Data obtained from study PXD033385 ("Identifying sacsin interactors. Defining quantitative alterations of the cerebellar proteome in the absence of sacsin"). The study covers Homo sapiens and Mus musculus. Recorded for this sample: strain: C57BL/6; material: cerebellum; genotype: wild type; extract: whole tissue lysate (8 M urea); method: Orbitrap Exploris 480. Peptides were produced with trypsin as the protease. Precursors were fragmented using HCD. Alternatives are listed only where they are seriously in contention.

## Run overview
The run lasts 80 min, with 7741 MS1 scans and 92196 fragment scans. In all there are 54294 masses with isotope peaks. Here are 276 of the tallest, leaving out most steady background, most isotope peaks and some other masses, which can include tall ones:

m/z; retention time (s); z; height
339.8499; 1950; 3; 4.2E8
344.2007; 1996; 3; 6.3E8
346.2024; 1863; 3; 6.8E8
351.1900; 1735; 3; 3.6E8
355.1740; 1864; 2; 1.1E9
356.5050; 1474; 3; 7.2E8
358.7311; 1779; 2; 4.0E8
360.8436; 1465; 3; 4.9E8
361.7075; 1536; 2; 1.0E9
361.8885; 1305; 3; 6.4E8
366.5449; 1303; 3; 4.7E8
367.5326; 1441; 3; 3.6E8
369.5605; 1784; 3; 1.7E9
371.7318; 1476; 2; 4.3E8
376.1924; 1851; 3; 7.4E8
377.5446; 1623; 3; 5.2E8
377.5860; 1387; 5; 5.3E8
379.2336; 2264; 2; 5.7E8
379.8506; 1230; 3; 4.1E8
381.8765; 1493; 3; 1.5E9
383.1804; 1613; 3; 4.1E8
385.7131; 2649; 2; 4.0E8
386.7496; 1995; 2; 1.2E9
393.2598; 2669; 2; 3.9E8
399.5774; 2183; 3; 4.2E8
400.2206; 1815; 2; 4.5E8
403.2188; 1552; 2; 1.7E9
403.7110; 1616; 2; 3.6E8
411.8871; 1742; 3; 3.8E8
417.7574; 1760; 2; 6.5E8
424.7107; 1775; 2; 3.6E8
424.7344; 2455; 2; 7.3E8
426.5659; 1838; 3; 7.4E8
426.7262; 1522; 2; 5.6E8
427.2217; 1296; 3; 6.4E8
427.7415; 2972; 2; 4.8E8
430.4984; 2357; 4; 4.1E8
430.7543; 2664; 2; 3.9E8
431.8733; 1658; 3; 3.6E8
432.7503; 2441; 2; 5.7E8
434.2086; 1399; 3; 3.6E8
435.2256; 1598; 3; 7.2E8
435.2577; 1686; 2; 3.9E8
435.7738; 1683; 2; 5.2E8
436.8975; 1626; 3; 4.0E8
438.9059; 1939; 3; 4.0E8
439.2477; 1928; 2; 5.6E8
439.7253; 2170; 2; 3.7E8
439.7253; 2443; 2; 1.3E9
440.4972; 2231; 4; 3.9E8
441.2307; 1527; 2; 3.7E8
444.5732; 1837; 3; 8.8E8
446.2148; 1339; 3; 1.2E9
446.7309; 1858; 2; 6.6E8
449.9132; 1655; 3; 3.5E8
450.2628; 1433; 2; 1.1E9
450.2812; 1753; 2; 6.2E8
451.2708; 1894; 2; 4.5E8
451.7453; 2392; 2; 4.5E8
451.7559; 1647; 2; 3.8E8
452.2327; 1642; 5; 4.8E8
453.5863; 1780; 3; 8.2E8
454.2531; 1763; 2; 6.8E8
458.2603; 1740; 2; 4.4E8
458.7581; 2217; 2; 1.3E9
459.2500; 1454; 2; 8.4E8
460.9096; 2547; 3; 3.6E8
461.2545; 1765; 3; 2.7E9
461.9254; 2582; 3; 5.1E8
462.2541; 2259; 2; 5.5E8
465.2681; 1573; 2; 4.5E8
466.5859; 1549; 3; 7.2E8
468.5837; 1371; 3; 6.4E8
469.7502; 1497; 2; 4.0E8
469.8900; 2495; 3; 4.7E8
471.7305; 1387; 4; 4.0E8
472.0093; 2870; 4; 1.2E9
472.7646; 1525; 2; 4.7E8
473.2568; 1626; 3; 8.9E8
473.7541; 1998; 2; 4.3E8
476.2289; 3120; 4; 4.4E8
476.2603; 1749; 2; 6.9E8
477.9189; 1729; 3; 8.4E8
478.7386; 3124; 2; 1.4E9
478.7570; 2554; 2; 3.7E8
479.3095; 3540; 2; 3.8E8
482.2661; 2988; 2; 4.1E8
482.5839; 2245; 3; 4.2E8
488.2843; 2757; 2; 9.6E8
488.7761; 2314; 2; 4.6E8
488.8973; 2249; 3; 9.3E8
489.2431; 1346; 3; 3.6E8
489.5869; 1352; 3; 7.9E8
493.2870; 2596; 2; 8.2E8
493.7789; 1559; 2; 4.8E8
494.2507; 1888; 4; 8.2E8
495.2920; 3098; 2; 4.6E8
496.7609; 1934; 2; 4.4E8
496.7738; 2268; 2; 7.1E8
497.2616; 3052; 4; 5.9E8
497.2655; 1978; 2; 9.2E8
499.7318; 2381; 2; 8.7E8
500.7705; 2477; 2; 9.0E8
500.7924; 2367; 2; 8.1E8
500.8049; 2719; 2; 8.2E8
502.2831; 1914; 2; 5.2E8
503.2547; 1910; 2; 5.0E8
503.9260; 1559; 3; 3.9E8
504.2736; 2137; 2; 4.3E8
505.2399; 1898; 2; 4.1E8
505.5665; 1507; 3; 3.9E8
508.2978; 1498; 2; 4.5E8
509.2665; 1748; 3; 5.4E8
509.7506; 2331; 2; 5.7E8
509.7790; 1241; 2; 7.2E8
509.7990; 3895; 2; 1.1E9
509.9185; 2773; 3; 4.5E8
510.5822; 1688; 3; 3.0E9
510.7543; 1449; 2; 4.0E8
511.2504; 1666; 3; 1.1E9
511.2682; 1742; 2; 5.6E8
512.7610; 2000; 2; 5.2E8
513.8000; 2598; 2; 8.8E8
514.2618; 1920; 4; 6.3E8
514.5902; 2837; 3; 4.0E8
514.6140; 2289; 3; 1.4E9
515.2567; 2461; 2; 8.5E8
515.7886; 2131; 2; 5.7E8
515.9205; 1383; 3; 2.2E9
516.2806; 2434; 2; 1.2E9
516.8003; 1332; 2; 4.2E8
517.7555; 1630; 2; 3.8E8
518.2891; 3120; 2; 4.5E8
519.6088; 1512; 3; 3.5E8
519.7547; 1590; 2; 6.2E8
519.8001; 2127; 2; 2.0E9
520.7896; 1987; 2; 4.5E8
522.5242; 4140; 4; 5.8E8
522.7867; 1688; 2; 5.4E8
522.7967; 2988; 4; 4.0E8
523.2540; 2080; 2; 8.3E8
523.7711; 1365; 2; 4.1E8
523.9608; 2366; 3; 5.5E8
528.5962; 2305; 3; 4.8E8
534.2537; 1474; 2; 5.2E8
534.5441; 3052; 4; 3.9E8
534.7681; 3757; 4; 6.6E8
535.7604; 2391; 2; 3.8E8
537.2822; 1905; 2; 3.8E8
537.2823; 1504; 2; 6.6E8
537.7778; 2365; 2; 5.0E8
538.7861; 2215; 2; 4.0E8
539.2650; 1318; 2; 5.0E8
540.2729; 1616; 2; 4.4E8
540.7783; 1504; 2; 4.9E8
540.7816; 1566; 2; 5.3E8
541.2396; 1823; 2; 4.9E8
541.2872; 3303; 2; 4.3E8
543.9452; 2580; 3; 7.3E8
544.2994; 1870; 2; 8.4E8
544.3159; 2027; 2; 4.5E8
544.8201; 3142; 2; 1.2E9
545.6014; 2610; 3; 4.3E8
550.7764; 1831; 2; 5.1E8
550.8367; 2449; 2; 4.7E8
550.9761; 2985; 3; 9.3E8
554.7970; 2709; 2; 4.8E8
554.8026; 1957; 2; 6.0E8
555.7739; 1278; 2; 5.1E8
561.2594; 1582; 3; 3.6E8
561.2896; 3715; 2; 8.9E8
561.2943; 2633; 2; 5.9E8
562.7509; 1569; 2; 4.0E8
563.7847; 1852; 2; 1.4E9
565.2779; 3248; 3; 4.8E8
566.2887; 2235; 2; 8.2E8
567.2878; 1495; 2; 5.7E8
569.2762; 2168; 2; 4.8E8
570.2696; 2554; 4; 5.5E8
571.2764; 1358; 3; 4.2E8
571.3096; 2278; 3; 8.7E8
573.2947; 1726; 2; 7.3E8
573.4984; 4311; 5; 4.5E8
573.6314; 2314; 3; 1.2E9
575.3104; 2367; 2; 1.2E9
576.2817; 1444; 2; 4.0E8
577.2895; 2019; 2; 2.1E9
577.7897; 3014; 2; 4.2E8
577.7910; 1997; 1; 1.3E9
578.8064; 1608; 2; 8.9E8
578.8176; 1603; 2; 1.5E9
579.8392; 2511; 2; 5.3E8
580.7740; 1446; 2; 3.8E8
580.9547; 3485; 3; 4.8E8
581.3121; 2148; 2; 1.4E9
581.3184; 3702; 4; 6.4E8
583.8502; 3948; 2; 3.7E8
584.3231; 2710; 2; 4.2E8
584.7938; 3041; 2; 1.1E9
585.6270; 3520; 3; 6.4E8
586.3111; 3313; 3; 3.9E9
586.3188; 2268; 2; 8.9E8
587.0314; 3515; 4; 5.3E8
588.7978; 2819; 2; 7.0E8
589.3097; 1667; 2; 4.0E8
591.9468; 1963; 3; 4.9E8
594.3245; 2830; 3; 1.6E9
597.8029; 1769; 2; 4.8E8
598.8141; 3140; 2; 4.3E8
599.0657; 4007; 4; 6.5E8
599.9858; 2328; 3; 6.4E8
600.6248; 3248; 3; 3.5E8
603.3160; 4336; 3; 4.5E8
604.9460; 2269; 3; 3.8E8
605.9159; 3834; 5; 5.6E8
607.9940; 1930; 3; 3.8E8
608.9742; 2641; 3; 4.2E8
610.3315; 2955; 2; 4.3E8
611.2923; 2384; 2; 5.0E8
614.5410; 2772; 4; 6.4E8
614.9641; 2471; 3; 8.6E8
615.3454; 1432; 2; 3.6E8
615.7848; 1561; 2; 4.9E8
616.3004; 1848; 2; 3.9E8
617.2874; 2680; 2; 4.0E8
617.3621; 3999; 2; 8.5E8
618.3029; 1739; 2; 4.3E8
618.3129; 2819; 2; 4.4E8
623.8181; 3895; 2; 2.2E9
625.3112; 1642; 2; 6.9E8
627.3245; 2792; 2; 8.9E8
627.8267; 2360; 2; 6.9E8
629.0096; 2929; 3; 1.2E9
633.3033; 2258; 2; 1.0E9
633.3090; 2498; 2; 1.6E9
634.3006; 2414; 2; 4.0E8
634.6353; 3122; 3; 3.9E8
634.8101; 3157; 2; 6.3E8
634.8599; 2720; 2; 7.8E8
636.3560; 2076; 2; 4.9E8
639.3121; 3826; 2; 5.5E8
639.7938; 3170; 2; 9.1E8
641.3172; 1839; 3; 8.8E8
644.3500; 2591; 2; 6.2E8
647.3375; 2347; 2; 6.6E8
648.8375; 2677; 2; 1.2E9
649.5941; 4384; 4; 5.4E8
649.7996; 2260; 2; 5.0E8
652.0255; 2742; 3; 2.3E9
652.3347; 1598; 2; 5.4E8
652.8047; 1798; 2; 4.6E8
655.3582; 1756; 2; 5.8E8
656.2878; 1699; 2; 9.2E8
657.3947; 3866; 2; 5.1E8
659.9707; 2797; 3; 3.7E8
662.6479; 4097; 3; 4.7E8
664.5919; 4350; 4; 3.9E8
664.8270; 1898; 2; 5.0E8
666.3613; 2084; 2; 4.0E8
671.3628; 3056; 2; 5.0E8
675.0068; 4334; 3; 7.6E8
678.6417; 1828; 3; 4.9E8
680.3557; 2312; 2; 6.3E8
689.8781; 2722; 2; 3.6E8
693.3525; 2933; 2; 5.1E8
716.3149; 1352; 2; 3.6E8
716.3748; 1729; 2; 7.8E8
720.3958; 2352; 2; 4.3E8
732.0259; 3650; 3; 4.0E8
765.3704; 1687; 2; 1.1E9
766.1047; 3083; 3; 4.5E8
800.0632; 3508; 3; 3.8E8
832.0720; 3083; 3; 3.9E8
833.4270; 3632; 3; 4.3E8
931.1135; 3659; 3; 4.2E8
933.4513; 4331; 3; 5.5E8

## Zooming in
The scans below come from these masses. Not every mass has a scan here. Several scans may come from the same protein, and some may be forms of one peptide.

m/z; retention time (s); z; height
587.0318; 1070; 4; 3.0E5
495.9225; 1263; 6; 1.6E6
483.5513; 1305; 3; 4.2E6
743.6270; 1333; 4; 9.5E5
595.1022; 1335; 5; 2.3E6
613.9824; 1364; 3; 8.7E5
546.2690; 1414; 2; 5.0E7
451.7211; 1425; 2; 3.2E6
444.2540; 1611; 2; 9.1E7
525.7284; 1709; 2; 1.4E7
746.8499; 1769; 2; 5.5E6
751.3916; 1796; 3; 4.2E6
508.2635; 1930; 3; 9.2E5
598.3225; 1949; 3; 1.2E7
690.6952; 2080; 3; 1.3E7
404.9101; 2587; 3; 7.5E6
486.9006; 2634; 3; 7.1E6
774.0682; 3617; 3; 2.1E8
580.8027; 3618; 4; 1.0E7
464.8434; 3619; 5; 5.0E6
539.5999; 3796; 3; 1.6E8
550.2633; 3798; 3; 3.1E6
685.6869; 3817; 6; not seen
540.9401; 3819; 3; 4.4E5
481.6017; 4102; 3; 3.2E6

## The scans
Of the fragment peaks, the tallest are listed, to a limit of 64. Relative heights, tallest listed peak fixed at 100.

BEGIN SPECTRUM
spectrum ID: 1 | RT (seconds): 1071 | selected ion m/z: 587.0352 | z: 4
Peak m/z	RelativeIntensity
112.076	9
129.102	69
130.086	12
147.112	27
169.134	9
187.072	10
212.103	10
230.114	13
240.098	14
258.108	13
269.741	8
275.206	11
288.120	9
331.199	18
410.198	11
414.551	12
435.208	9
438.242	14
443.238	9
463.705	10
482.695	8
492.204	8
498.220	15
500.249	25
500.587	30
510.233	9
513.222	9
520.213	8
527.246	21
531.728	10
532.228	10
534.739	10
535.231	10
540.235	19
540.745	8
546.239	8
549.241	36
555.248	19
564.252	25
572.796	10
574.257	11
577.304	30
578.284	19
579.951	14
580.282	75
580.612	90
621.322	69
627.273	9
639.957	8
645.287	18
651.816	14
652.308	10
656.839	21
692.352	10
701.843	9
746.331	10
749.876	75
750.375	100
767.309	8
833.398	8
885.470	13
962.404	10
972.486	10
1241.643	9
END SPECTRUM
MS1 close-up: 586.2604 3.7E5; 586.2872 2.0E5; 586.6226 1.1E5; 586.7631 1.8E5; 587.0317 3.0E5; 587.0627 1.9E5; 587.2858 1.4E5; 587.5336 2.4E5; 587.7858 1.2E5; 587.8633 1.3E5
First choice: KEGDGSATTDAAPATSPKAEEPSK (99%)
Fragment matches: {"y15++ isotope": 750.38, "y15++": 749.88, "y12++": 621.32, "y1-H2O": 129.10, "y15+++ isotope": 500.59, "y1": 147.11, "y15+++": 500.25, "y13++": 656.84, "b7": 645.29, "y3": 331.20, "internal DAA": 258.11, "y8": 885.47, "y1-NH3": 130.09, "y12+++": 414.55, "b6": 574.26, "b8": 746.33, "y11++": 572.80, "b10": 962.40, "y14++": 692.35, "y9": 972.49, "internal TDA": 288.12, "y12": 1241.64, "y8++": 443.24, "b7-H2O": 627.27}

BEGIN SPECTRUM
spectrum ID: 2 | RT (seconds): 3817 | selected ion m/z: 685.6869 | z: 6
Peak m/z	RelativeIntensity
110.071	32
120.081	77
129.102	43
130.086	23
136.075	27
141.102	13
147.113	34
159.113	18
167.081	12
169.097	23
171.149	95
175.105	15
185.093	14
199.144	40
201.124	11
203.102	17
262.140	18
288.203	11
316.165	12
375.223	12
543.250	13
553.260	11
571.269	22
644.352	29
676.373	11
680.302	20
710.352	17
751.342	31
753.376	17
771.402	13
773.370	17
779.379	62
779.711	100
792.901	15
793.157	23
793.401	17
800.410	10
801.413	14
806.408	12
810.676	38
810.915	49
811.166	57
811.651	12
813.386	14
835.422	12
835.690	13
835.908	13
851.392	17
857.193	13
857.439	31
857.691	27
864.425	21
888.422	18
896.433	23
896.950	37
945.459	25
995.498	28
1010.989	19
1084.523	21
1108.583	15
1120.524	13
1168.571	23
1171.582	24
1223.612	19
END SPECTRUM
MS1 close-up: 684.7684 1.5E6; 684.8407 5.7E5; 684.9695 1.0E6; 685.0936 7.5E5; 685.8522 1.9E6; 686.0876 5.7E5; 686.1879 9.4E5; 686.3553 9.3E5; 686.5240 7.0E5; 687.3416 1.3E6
First choice: QIDDVLSVASVRPAVLQVEC[+57.0215]HPYLAQNELIAHC[+57.0215]HAR (90%)
Fragment matches: {"y15++": 896.95, "immonium H": 110.07, "y6": 751.34, "immonium Y": 136.08, "b5": 571.27, "y7": 864.43, "y5": 680.30, "y15-NH3++": 888.42, "y12++": 710.35, "b7-H2O": 753.38, "y19+++": 773.37, "b7": 771.40, "y4": 543.25, "b5-H2O": 553.26}

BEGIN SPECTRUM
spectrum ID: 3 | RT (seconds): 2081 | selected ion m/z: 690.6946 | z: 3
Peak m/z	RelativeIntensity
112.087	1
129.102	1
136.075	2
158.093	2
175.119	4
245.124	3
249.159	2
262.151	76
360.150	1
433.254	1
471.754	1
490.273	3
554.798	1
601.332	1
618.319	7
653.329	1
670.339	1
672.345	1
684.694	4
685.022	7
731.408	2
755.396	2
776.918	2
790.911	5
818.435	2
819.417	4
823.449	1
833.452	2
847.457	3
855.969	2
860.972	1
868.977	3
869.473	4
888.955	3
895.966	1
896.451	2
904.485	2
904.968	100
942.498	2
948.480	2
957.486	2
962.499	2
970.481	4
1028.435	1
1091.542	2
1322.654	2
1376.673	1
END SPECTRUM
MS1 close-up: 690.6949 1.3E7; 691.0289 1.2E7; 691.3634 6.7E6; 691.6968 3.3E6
First choice: IYRNLYREGSSIGAIDSR (99%)
Fragment matches: {"b16++": 904.97, "y2": 262.15, "precursor-NH3+++": 685.02, "y6": 618.32, "b14++": 790.91, "precursor-H2O+++": 684.69, "y17-NH3++": 970.48, "y15++": 819.42, "y1": 175.12, "b15++": 847.46, "y2-NH3": 245.12, "y16-NH3++": 888.96, "b7++": 490.27, "y10": 962.50, "y11": 1091.54, "immonium Y": 136.08, "b17++": 948.48, "b16-NH3++": 896.45, "a2": 249.16, "y7": 731.41, "y1-NH3": 158.09, "b11-NH3": 1322.65, "b13++": 755.40, "y8": 818.44, "b3": 433.25, "b8++": 554.80, "b16-H2O++": 895.97, "y3-NH3": 360.15, "immonium R-NH3": 112.09, "b11++": 670.34, "b6": 823.45}

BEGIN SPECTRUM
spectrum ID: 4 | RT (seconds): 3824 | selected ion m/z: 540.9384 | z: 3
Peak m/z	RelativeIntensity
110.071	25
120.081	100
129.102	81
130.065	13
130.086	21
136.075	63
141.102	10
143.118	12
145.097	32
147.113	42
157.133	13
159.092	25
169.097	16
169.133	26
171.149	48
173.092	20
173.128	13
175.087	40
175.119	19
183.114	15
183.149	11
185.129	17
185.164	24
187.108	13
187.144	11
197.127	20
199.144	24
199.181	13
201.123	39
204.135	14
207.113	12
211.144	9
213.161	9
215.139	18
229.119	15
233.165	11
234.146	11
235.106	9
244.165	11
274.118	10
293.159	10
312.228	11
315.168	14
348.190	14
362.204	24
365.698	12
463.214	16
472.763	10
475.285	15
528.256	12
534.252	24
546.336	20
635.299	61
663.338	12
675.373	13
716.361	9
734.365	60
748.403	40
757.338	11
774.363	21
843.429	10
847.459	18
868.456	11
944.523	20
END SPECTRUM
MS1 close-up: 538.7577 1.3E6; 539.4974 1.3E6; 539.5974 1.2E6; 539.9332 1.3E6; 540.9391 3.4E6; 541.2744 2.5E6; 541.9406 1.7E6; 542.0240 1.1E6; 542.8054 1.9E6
First choice: TAMWGNLLVTADNSK (99%)
Fragment matches: {"y1-H2O": 129.10, "y6": 635.30, "y7": 734.37, "y1": 147.11, "a2": 145.10, "immonium W": 159.09, "y5": 534.25, "y1-NH3": 130.09, "b7": 774.36, "b2": 173.09, "y8": 847.46, "y4": 463.21, "y3": 348.19, "b7-NH3": 757.34, "y2": 234.15, "y7-H2O": 716.36}

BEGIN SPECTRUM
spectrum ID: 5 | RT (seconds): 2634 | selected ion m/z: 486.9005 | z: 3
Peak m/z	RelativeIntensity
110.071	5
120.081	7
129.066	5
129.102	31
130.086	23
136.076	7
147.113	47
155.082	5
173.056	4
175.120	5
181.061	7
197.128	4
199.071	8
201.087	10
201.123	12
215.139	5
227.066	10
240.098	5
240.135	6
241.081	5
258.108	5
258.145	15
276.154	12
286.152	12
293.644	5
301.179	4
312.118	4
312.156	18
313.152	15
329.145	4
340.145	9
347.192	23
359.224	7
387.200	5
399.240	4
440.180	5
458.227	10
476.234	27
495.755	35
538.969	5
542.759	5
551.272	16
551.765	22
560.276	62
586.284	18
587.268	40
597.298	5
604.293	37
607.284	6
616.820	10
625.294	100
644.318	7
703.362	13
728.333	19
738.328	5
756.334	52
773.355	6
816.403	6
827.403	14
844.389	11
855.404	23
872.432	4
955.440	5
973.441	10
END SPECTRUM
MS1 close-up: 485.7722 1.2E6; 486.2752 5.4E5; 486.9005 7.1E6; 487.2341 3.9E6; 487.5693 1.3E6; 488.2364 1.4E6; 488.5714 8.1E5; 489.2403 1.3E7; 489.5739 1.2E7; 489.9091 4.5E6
First choice: ED[-18.0106]IERMVQEAEK (45%) / E[-18.0106]DIERMVQEAEK (35%)
Too few site-determining ions to place the modification firmly.
Fragment matches (top candidate): {"b5": 625.29, "y9++": 560.28, "b6": 756.33, "y1": 147.11, "y5-NH3": 587.27, "y5": 604.29, "y8++": 495.76, "y1-H2O": 129.10, "y4": 476.23, "y1-NH3": 130.09, "y3": 347.19, "b7": 855.40, "y9-NH3++": 551.77, "a3": 312.16, "y5-H2O": 586.28, "y9-H2O++": 551.27, "y2-H2O": 258.15, "b5++": 313.15, "a7": 827.40, "y6": 703.36, "y2": 276.15, "internal ER": 286.15, "internal EA": 201.09, "b2": 227.07, "y10++": 616.82, "y4-H2O": 458.23, "a2": 199.07, "b5-H2O": 607.28, "y5-H2O++": 293.64, "internal QE": 258.11, "internal QE-H2O": 240.10, "b6-H2O": 738.33, "a5": 597.30, "internal QEA": 329.15}

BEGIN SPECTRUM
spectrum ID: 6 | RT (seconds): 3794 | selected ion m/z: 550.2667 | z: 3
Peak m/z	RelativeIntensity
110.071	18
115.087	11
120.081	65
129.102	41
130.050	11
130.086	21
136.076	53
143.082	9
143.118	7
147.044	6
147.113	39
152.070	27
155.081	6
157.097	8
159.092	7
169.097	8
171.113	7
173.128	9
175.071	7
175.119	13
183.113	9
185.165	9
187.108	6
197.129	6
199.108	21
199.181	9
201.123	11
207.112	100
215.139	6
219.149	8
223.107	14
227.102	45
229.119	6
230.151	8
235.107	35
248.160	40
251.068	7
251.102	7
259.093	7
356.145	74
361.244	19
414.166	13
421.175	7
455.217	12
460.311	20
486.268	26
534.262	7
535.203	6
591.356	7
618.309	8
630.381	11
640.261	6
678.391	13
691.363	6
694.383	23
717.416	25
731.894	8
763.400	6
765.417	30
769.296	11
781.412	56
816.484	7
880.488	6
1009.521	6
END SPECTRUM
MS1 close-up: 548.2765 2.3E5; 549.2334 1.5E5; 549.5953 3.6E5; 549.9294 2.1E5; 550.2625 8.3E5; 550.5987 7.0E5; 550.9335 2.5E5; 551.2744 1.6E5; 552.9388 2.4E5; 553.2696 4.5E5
First choice: not identified

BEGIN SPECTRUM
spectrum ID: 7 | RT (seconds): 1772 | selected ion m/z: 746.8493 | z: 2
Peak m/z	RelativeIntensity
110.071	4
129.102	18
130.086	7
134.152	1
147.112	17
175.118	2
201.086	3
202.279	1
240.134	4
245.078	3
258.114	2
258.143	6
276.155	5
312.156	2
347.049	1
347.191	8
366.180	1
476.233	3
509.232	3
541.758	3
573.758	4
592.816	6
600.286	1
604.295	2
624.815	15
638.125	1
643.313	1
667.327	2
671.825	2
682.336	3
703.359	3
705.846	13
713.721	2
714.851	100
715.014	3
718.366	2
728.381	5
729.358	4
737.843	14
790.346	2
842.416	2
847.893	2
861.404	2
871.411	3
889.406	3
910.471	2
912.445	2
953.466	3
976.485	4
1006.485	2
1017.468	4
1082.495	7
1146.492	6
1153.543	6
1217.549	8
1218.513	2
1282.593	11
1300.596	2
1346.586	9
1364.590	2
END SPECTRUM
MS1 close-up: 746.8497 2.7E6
First choice: EDIERM[+15.9949]VQEAEK (99%)
Fragment matches: {"precursor-CH4SO++": 714.85, "y1-H2O": 129.10, "y1": 147.11, "y10++": 624.82, "precursor-H2O++": 737.84, "b11-CH4SO": 1282.59, "b11": 1346.59, "y3": 347.19, "b10": 1217.55, "y1-NH3": 130.09, "b9": 1146.49, "y2-H2O": 258.14, "b10-CH4SO": 1153.54, "y10-CH4SO++": 592.82, "y2": 276.16, "b8": 1017.47, "b9++": 573.76, "b8-CH4SO": 953.47, "b7": 889.41, "b8++": 509.23, "y4": 476.23, "b7-H2O": 871.41, "y6": 703.36, "y11++": 682.34, "b2": 245.08, "b6": 790.35, "y8": 1006.49, "y5": 604.30, "b5": 643.31}

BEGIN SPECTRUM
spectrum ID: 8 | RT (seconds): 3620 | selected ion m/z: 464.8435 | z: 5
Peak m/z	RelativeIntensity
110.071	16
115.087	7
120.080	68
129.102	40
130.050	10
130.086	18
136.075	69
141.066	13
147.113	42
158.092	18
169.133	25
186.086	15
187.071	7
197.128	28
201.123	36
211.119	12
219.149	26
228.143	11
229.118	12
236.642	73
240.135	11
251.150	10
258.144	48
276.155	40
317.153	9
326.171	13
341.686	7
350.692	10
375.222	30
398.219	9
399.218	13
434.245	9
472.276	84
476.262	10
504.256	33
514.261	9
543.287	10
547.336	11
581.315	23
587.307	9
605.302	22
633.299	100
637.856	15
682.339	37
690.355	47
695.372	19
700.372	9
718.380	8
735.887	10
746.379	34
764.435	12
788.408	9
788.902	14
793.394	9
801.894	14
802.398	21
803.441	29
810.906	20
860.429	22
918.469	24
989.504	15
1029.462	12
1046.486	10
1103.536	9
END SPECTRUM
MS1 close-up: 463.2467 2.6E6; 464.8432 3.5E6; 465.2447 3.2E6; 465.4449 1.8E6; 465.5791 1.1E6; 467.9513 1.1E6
First choice: ARFEELNADLFRGTLDPVEK (99%)
Fragment matches: {"b5": 633.30, "y4": 472.28, "y4++": 236.64, "immonium F": 120.08, "y2-H2O": 258.14, "y1": 147.11, "y2": 276.16, "y1-H2O": 129.10, "internal DL-CO": 201.12, "b6": 746.38, "b4": 504.26, "y3": 375.22, "internal PV": 197.13, "internal PV-CO": 169.13, "y10++": 581.32, "a5": 605.30, "b7": 860.43, "b14-NH3++": 802.40, "b14++": 810.91, "y12++": 695.37, "y1-NH3": 130.09, "internal NA-CO": 158.09, "y11++": 637.86, "internal NA": 186.09, "b14-H2O++": 801.89, "internal LDP": 326.17, "internal DL": 229.12, "b9-NH3": 1029.46, "b2-NH3": 211.12, "b2": 228.14, "b9": 1046.49, "y6++": 350.69, "a4": 476.26, "y5": 587.31, "b5++": 317.15, "internal AD": 187.07}

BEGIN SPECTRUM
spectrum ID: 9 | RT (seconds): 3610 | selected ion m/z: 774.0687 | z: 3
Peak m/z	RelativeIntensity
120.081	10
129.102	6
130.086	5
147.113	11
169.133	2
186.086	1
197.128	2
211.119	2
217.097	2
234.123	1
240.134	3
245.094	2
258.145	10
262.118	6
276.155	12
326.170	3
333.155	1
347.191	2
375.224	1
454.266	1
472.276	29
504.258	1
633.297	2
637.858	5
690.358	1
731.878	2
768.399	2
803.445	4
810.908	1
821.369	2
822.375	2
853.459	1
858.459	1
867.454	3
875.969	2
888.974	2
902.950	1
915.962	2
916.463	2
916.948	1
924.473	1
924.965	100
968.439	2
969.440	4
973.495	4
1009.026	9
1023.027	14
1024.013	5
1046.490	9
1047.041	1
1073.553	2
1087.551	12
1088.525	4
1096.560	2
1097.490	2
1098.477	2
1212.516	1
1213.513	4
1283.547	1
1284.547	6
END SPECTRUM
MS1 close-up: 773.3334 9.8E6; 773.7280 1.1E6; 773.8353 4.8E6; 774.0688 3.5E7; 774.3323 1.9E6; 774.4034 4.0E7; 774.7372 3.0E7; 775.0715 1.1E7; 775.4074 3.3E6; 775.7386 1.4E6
The same neutral mass as scan 8, in a different charge state and at about the same time. Shared peaks include scan 8's b5, b9, b14++, y1, y2, y3, y4 and y11++.
First choice: ARFEELNADLFRGTLDPVEK (99%)
Fragment matches: {"b16++": 924.97, "y4": 472.28, "b18++": 1023.03, "y2": 276.16, "b19++": 1087.55, "y1": 147.11, "y2-H2O": 258.15, "immonium F": 120.08, "b9": 1046.49, "y1-H2O": 129.10, "y1-NH3": 130.09, "y11++": 637.86, "b17++": 973.50, "internal LDP": 326.17, "b15++": 867.45, "precursor-NH3+++": 768.40, "b16-NH3++": 916.46, "internal PV-CO": 169.13, "b2-NH3": 211.12, "b5": 633.30, "internal PV": 197.13, "b16-H2O++": 915.96, "b12++": 731.88, "y18++": 1047.04, "y8": 858.46, "y3": 375.22, "b4": 504.26, "y4-H2O": 454.27, "b14++": 810.91, "internal NA": 186.09}
Likely also present: FNADEFEDMVAEK, charge 2, m/z 772.83; its peaks: b2 262.12, b3 333.16, y3 347.19, y7 821.37, y8 968.44, y10 1212.52, y11 1283.55

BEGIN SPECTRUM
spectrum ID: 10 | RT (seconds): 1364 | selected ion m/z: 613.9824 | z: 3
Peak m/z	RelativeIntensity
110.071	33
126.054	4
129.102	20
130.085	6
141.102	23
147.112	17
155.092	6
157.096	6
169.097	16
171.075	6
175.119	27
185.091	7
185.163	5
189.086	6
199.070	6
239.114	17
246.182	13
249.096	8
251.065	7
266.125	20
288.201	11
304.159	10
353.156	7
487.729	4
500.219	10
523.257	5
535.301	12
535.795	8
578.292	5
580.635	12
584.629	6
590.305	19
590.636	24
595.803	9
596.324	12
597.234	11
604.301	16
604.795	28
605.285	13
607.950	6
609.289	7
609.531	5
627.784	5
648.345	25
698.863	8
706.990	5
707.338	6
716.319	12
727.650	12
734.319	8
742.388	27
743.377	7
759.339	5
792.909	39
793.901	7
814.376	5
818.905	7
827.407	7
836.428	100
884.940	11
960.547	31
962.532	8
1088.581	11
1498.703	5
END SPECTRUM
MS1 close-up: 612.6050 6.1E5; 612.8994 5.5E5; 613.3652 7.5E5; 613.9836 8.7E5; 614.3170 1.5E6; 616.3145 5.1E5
First choice: APSTSTPEPTRKPWER (99%)
Fragment matches: {"y14++": 836.43, "y13++": 792.91, "y12++": 742.39, "y1": 175.12, "y10++": 648.35, "y15+++ isotope": 590.64, "a2": 141.10, "y15+++": 590.31, "b2": 169.10, "y8++": 535.30, "y15++": 884.94, "y2": 304.16, "y11++": 698.86, "y14-H2O++": 827.41}

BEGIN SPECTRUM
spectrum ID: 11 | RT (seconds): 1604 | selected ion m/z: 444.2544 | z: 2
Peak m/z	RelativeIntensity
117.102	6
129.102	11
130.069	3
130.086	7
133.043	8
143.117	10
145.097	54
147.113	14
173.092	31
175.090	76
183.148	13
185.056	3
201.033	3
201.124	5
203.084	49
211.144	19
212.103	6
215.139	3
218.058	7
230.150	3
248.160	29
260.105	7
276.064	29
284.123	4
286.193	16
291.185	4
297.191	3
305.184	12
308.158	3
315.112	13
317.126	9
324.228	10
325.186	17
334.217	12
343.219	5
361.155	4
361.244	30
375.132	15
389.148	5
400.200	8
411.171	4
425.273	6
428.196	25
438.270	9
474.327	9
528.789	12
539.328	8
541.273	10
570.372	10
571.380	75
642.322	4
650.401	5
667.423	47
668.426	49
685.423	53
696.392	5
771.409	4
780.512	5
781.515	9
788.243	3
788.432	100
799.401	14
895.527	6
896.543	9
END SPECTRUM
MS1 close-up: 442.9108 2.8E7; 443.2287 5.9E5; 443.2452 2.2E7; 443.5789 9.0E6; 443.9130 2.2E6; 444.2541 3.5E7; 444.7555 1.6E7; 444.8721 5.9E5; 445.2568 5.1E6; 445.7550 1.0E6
First choice: VCNPIITK (99%)
Fragment matches: {"y7": 788.43, "a2": 175.09, "y5": 571.38, "y6": 685.42, "b2": 203.08, "y3": 361.24, "y2": 248.16, "internal CNPI": 428.20, "internal PI": 211.14, "internal NPI": 325.19, "y5++": 286.19, "y1": 147.11, "internal CNP": 315.11, "internal PI-CO": 183.15, "y1-H2O": 129.10, "internal PII": 324.23, "internal NPII": 438.27, "b3": 317.13, "y4": 474.33, "y1-NH3": 130.09, "internal CN": 218.06, "internal PIIT": 425.27, "internal NP": 212.10, "y6++": 343.22, "y7-NH3": 771.41, "y2-H2O": 230.15, "internal IT": 215.14}

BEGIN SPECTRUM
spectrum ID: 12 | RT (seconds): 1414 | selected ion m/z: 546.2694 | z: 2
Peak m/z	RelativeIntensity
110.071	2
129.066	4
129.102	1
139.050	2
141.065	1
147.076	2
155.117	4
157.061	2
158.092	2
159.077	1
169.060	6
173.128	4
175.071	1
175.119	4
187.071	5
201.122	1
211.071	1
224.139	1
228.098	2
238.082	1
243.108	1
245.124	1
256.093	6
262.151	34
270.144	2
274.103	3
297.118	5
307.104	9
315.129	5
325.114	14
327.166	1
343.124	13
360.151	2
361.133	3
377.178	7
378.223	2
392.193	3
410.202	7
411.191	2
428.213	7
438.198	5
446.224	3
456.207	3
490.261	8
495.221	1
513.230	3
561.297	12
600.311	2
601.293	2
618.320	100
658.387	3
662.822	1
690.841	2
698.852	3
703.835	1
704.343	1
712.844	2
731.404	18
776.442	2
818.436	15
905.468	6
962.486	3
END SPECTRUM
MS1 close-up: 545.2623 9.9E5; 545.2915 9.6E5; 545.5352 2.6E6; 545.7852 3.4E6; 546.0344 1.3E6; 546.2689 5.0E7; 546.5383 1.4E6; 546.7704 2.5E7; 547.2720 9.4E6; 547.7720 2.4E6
Compared with scan 3, this peptide measures about 978.54 Da lighter. Shared peaks include scan 3's y1, y2, y6, y7, y8 and y10.
First choice: EGSSIGAIDSR (99%)
Fragment matches: {"y6": 618.32, "y2": 262.15, "y7": 731.40, "y8": 818.44, "b4-H2O": 343.12, "y5": 561.30, "y4": 490.26, "y3": 377.18, "y9": 905.47, "b3-H2O": 256.09, "b2-H2O": 169.06, "b2": 187.07, "y1": 175.12, "internal SI-CO": 173.13, "internal GA": 129.07, "b3": 274.10, "y10": 962.49, "b6-H2O": 513.23, "b5-H2O": 456.21, "b4": 361.13, "internal SS-CO": 147.08, "internal SS-H2O": 157.06, "y6-NH3": 601.29, "y3-NH3": 360.15, "y6-H2O": 600.31, "y1-NH3": 158.09, "a2": 159.08, "internal SI": 201.12, "y2-NH3": 245.12, "internal SS": 175.07}

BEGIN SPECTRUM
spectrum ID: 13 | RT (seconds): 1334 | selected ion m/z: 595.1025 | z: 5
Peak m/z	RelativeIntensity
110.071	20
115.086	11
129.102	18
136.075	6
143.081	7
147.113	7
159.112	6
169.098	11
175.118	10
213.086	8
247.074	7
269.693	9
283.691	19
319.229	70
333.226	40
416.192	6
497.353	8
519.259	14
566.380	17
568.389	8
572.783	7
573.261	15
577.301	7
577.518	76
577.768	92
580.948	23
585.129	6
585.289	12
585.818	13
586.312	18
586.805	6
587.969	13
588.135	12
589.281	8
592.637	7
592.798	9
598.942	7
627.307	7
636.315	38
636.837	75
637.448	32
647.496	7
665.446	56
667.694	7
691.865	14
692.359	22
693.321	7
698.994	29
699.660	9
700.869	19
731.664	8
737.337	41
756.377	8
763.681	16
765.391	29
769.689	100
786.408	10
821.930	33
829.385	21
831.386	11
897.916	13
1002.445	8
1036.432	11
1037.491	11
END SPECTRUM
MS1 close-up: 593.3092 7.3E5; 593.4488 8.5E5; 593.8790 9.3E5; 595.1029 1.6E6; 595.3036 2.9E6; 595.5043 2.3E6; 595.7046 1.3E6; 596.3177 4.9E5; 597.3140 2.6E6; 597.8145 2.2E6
First choice: RKIPAVPN[+0.9840]GTAAHGEAEPHGGHSGPELQR (90%)
Fragment matches: {"y23+++": 769.69, "b6": 665.45, "y22+++": 737.34, "b6++": 333.23, "y12++": 636.32, "a6": 637.45, "y21+++": 698.99, "y16++": 829.39, "immonium H": 110.07, "b5++": 283.69, "b5": 566.38, "y10++": 519.26, "y17++": 897.92, "y1": 175.12, "y7": 786.41, "y12-H2O++": 627.31, "y17+++": 598.94}

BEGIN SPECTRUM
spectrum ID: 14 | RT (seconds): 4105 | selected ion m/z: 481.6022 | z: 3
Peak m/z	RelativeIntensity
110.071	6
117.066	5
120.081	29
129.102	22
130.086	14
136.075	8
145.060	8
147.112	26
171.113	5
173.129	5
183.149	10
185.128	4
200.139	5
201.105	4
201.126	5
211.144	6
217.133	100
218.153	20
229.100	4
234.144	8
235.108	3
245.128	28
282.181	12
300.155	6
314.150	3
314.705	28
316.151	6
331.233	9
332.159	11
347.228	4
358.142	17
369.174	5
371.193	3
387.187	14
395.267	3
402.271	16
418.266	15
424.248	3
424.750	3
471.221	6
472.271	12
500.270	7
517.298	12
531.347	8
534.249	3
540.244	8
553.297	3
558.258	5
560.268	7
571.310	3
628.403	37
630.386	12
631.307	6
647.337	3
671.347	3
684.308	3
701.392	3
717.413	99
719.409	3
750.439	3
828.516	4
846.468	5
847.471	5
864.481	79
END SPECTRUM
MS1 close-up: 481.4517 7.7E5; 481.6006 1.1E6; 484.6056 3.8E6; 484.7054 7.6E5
First choice: GSPMEISLPIALSK (99%)
Fragment matches: {"y6": 628.40, "y6++": 314.71, "y1": 147.11, "y1-H2O": 129.10, "internal PME": 358.14, "y4": 418.27, "y1-NH3": 130.09, "internal PIA": 282.18, "y2": 234.14, "y5": 531.35, "b2": 145.06, "y4-NH3++": 201.13, "internal PMEIS": 558.26, "a2": 117.07, "y3": 347.23, "y8": 828.52, "internal LPIA": 395.27, "b7-H2O": 684.31, "internal PMEISL": 671.35}

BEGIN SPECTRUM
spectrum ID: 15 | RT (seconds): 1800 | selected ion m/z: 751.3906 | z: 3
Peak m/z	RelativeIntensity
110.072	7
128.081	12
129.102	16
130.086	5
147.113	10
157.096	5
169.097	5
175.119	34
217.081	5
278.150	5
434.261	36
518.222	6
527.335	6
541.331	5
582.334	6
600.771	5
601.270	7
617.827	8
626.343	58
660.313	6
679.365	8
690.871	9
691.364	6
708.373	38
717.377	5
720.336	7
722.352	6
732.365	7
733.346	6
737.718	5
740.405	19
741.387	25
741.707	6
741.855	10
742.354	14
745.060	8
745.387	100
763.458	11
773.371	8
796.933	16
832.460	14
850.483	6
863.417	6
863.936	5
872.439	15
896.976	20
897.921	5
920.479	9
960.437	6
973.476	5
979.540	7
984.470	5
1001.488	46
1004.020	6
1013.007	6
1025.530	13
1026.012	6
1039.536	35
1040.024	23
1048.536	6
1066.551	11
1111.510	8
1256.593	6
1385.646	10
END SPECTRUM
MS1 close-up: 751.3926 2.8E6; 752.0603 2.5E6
First choice: ESSREALVEPASESPRPALAR (99%)
Fragment matches: {"precursor-H2O+++": 745.39, "y12++": 626.34, "b9": 1001.49, "y20+++": 708.37, "y8++": 434.26, "b20++": 1039.54, "y1": 175.12, "y17++": 896.98, "y14++": 740.41, "y15++": 796.93, "b8": 872.44, "y16++": 832.46, "y7-NH3": 763.46, "y10-NH3": 1066.55, "b13": 1385.65, "y13++": 690.87, "y12-NH3++": 617.83, "b7": 773.37, "y19+++": 679.37, "y9-NH3": 979.54, "b19++": 1004.02, "b12": 1256.59, "b16++": 863.42, "y8-NH3": 850.48, "y5": 527.34, "b9-NH3": 984.47, "b2": 217.08, "internal PA": 169.10}

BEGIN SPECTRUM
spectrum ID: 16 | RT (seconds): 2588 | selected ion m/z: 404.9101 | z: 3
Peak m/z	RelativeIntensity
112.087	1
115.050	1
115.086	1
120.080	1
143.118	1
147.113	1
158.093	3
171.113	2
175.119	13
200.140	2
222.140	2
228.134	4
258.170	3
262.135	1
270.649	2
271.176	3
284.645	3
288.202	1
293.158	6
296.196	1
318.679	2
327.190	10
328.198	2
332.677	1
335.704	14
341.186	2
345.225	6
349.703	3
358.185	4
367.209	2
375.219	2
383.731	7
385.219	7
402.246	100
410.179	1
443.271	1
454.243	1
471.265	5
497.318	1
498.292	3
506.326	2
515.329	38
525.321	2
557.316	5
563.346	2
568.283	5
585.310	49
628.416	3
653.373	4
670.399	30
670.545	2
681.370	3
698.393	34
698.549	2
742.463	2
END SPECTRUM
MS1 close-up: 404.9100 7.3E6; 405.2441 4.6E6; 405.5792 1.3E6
First choice: SNRLNILGGLR (99%)
Fragment matches: {"y4": 402.25, "b5": 585.31, "y5": 515.33, "b6": 698.39, "a6": 670.40, "y1": 175.12, "y4-NH3": 385.22, "b5++": 293.16, "y3": 345.23, "b4": 471.27, "b5-NH3": 568.28, "a5": 557.32, "b3": 358.19, "internal LN": 228.13, "b5-NH3++": 284.65, "y6": 628.42, "y1-NH3": 158.09, "b6++": 349.70, "y2-NH3": 271.18, "b6-NH3": 681.37, "y5++": 258.17, "y10++": 563.35, "internal LG": 171.11, "internal LN-CO": 200.14, "y3-NH3": 328.20, "y9++": 506.33, "y7": 742.46, "b6-NH3++": 341.19, "immonium R-NH3": 112.09, "internal LG-CO": 143.12, "internal RLNI": 497.32, "a4": 443.27, "internal GG": 115.05, "y2": 288.20, "b4-NH3": 454.24}

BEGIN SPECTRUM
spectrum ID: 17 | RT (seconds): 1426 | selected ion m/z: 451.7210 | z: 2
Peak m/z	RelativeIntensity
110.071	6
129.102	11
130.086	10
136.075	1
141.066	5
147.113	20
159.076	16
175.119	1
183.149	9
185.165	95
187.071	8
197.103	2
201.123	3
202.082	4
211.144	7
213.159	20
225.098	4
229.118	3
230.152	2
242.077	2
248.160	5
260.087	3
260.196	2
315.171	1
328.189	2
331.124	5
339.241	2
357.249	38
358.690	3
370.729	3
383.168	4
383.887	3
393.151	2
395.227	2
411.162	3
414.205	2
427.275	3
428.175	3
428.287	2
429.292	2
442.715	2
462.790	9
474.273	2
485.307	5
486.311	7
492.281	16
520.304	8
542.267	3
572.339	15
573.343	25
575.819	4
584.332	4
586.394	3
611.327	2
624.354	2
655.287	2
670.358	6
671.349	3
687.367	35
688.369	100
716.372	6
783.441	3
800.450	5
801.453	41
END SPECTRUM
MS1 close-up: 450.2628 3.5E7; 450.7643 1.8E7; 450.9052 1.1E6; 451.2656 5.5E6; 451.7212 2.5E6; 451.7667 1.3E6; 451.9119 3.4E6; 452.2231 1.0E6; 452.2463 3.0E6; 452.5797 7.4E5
First choice: GESHPFTK (99%)
Fragment matches: {"y1": 147.11, "a2": 159.08, "y4": 492.28, "y1-H2O": 129.10, "y1-NH3": 130.09, "b2": 187.07, "immonium H": 110.07, "y6": 716.37, "y2": 248.16, "a4": 383.17, "b4": 411.16, "y6++": 358.69, "precursor-H2O++": 442.72, "y7-H2O++": 414.21, "y5-H2O": 611.33, "b4-H2O": 393.15, "y2-H2O": 230.15, "b6": 655.29, "y3": 395.23, "y4-H2O": 474.27, "y5++": 315.17}

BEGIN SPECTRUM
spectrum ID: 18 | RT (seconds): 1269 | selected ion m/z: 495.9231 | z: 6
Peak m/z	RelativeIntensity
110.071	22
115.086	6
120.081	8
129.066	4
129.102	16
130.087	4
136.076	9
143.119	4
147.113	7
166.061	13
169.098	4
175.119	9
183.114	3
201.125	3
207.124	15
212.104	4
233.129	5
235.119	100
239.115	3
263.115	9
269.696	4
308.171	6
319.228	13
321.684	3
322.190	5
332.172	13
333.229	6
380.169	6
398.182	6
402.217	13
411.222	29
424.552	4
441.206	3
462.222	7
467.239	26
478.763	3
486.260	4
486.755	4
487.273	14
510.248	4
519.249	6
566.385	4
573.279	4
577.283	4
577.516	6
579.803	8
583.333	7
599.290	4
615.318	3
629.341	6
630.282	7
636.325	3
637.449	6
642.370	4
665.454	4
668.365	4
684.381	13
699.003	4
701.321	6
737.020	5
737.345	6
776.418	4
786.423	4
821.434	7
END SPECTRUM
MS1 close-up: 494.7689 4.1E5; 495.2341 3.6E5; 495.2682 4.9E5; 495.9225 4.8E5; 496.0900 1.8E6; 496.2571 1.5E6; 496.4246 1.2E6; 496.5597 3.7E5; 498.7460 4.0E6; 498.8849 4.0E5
Against scan 13, this peptide measures about 0.98 Da lighter. The peaks in common include that scan's b5, b6, b6++, y1, y7, y12++ and y21+++. Shifted by that mass, divided by the ion's charge: scan 13's y22+++ to 737.02.
First choice: RKIPAVPNGTAAHGEAEPHGGHSGPELQR (90%)
Fragment matches: {"immonium H": 110.07, "y1": 175.12, "b6++": 333.23, "y22+++": 737.02, "b5": 566.39, "y12+++": 424.55, "y21+++": 699.00, "b6": 665.45, "y5": 642.37, "y7": 786.42, "y5++": 321.68, "y12++": 636.33}

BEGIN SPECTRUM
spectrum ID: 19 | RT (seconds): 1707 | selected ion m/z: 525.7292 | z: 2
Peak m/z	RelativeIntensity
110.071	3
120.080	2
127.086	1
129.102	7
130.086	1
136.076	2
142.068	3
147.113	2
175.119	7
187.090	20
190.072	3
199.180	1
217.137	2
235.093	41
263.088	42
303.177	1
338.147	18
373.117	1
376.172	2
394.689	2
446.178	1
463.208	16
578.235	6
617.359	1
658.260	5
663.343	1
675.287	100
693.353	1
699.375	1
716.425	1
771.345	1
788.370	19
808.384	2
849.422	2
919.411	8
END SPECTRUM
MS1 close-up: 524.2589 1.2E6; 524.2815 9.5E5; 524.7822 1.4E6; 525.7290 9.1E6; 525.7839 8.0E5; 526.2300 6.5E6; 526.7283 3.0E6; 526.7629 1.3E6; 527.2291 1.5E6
First choice: MMIPDC[+57.0215]QR (99%)
Fragment matches: {"y5": 675.29, "b2": 263.09, "a2": 235.09, "y6": 788.37, "y5++": 338.15, "y3": 463.21, "y7": 919.41, "y1": 175.12, "y4": 578.24, "y5-NH3": 658.26, "b3": 376.17, "y6++": 394.69, "internal PDC[+57.0215]": 373.12, "y2": 303.18, "y6-NH3": 771.35, "y3-NH3": 446.18}

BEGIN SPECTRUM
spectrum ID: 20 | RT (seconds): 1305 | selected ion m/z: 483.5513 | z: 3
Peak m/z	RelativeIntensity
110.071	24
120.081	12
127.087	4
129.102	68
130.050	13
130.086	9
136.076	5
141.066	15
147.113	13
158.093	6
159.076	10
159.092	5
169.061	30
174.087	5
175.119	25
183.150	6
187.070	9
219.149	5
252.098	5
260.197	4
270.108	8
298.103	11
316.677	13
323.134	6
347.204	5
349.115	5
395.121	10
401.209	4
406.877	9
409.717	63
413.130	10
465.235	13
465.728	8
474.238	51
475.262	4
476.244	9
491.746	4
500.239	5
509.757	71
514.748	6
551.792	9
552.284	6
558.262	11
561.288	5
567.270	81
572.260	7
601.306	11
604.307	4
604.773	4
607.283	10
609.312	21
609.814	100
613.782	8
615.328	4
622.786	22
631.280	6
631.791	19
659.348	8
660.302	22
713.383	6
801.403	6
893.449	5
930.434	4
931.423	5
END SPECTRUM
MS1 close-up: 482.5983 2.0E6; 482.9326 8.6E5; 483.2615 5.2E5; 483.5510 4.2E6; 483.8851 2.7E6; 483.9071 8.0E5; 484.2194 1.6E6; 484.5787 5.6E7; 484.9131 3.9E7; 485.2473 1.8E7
First choice: EGEDAEWRETAR (99%)
Fragment matches: {"y9++": 567.27, "y8++": 509.76, "y6++": 409.72, "y7++": 474.24, "b2-H2O": 169.06, "y1": 175.12, "y11++": 660.30, "y10-H2O++": 622.79, "y10++": 631.79, "y5++": 316.68, "y7-H2O++": 465.24, "y9-H2O++": 558.26, "b3-H2O": 298.10, "b4-H2O": 413.13, "a2": 159.08, "b2": 187.07, "y4": 476.24, "y7-NH3++": 465.73, "y6-NH3": 801.40, "y1-NH3": 158.09, "y3": 347.20, "immonium W": 159.09, "y7-NH3": 930.43}

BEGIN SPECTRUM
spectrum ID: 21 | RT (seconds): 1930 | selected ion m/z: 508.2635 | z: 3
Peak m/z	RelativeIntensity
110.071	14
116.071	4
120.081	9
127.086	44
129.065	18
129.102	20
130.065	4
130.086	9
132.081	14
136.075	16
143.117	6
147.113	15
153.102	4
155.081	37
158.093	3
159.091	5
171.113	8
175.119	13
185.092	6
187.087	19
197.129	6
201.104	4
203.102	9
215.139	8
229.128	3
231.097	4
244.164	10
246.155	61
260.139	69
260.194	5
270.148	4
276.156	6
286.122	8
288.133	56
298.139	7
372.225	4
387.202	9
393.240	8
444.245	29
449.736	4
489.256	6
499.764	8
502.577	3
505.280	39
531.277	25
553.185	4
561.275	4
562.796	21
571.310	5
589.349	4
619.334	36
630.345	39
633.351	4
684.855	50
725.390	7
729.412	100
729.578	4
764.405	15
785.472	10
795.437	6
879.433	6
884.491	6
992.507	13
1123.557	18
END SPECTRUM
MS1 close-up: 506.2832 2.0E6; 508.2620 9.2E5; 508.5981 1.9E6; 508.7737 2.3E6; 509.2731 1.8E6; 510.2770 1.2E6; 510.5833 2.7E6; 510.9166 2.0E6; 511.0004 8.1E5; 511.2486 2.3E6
First choice: GPMLDQRGPPLDAR (99%)
Fragment matches: {"y2": 246.16, "y12++": 684.86, "a2": 127.09, "y9++": 505.28, "b2": 155.08, "y11++": 619.33, "y10++": 562.80, "y1": 175.12, "b3": 286.12, "y7": 725.39, "y13+++": 489.26, "y1-NH3": 158.09, "y2-NH3": 229.13}
Likely also present: TWVVSPAEK, charge 2, m/z 508.77; its peaks: y1 147.11, y2 276.16, b2 288.13, b3 387.20, y4 444.25, y5 531.28, y6 630.35, y7 729.41

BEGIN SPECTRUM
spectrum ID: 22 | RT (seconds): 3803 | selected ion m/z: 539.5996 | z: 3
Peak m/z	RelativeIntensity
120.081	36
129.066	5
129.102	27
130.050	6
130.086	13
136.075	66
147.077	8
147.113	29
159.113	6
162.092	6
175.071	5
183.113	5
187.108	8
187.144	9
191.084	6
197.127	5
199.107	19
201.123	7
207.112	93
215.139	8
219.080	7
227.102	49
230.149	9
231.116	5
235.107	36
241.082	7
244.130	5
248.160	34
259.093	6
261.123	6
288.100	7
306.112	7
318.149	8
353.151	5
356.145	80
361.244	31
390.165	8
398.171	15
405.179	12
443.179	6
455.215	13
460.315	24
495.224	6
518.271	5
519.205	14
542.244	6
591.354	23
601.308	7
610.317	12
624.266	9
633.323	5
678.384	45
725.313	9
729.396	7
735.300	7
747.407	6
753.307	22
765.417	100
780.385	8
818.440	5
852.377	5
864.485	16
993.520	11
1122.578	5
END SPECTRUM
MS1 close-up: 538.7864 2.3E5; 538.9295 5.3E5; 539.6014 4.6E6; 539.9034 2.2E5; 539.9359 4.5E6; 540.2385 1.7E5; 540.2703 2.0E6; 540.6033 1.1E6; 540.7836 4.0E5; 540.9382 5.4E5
First choice: SFYPEEVSSMVLTK (99%)
Fragment matches: {"y7": 765.42, "a2": 207.11, "internal PEE": 356.15, "immonium Y": 136.08, "internal PE": 227.10, "y6": 678.38, "immonium F": 120.08, "b2": 235.11, "y2": 248.16, "y3": 361.24, "y1": 147.11, "y1-H2O": 129.10, "y4": 460.32, "y5": 591.35, "b6": 753.31, "internal PE-CO": 199.11, "y8": 864.49, "b3": 398.17, "internal YPEE": 519.21, "internal PEEV": 455.22, "y1-NH3": 130.09, "internal VSSM": 405.18, "y11++": 610.32, "y9": 993.52, "y2-H2O": 230.15, "internal LT-CO": 187.14, "a6": 725.31, "b5": 624.27, "internal LT": 215.14, "internal SMV": 318.15, "internal SS-CO": 147.08, "internal YPE": 390.17, "internal VS": 187.11, "internal SM": 219.08, "b6-H2O": 735.30, "internal SSM-H2O": 288.10, "y11-H2O++": 601.31, "internal EE-H2O": 241.08, "internal SSM": 306.11, "internal YP": 261.12, "internal VS-CO": 159.11, "y7-H2O": 747.41, "b4": 495.22, "internal PEEVS": 542.24, "internal EE": 259.09, "internal SM-CO": 191.08, "y10": 1122.58, "internal MV": 231.12, "internal SS": 175.07, "b7": 852.38, "internal LT-H2O": 197.13}

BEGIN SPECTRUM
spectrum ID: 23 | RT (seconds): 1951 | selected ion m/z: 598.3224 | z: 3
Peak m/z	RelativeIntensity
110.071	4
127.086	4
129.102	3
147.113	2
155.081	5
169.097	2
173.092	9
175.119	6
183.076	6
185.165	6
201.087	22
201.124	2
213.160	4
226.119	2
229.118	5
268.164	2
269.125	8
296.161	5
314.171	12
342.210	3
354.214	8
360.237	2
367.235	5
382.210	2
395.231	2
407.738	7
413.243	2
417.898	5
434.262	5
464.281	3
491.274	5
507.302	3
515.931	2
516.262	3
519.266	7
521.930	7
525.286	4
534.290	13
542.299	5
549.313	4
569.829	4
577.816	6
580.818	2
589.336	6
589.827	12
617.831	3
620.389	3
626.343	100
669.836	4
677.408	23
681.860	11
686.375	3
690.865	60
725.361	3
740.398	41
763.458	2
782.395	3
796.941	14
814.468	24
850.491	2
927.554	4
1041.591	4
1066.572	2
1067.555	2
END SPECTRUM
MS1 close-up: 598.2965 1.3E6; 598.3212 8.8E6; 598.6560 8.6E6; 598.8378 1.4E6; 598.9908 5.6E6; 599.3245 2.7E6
Compared with scan 15, the neutral mass is about 459.20 Da lighter. Shared peaks include that scan's y1, y8++, y12++, y13++, y14++ and y15++. Moved by the same mass: scan 15's b7 to 314.17 (b3 here), b8 to 413.24 (b4 here).
First choice: EALVEPASESPRPALAR (99%)
Fragment matches: {"y12++": 626.34, "y13++": 690.87, "y14++": 740.40, "b2": 201.09, "y15++": 796.94, "b3": 314.17, "y13-H2O++": 681.86, "a2": 173.09, "internal LV-CO": 185.17, "y1": 175.12, "b2-H2O": 183.08, "y11++": 577.82, "b3-H2O": 296.16, "y10++": 542.30, "internal VE": 229.12, "y8++": 434.26, "internal LV": 213.16, "y12-NH3++": 617.83, "y3-NH3": 342.21, "internal VE-CO": 201.12, "y7-NH3": 763.46, "y8-NH3": 850.49, "b4-H2O": 395.23, "internal PA": 169.10, "y10-NH3": 1066.57, "b4": 413.24}

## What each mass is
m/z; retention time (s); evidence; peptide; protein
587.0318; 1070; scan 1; KEGDGSATTDAAPATSPKAEEPSK; Gap43
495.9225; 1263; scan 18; RKIPAVPNGTAAHGEAEPHGGHSGPELQR; Slc4a10
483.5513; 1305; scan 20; EGEDAEWRETAR; Slc4a10
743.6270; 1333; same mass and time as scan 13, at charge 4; RKIPAVPN[+0.9840]GTAAHGEAEPHGGHSGPELQR; Slc4a10
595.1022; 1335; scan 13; RKIPAVPN[+0.9840]GTAAHGEAEPHGGHSGPELQR; Slc4a10
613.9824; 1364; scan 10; APSTSTPEPTRKPWER; Enah
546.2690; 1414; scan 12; EGSSIGAIDSR; Cs
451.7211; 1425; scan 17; GESHPFTK; Lta4h
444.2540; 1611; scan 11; VCNPIITK; Hspa8
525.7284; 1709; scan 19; MMIPDC[+57.0215]QR; Tbca
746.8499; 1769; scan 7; EDIERM[+15.9949]VQEAEK; Hspa8
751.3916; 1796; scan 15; ESSREALVEPASESPRPALAR; Nherf1
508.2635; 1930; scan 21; GPMLDQRGPPLDAR; Cstf2
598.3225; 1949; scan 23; EALVEPASESPRPALAR; Nherf1
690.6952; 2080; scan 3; IYRNLYREGSSIGAIDSR; Cs
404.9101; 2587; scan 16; SNRLNILGGLR; Slc25a23
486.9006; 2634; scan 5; ED[-18.0106]IERMVQEAEK (site uncertain); Hspa8
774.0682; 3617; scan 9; ARFEELNADLFRGTLDPVEK; Hspa8
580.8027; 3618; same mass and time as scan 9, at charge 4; ARFEELNADLFRGTLDPVEK; Hspa8
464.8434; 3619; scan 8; ARFEELNADLFRGTLDPVEK; Hspa8
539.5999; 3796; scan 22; SFYPEEVSSMVLTK; Hspa8
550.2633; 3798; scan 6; unknown; -
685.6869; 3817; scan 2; QIDDVLSVASVRPAVLQVEC[+57.0215]HPYLAQNELIAHC[+57.0215]HAR; Akr1a1
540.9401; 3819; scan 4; TAMWGNLLVTADNSK; Slc4a10
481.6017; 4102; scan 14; GSPMEISLPIALSK; Lta4h

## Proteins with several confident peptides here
- Scans 3 and 12: 2 peptides of Citrate synthase, mitochondrial (Cs, Q9CZU6). These scans cover residues 216-233 of its 464 residues.
- Scans 4, 13, 18 and 20: 3 peptides of Sodium-driven chloride bicarbonate exchanger (Slc4a10, Q5DTL9). These scans cover residues 128-139, 450-478 and 1091-1105 of its 1118 residues.
- Scans 5, 7, 8, 9, 11 and 22: 4 peptides of Heat shock cognate 71 kDa protein (Hspa8, P63017). These scans cover residues 113-126, 300-319, 513-524 and 602-609 of its 646 residues.
- Scans 14 and 17: 2 peptides of Leukotriene A-4 hydrolase (Lta4h, P24527). These scans cover residues 84-97 and 358-365 of its 611 residues.
- Scans 15 and 23: 2 peptides of Na(+)/H(+) exchange regulatory cofactor NHE-RF1 (Nherf1, P70441). These scans cover residues 262-282 of its 355 residues.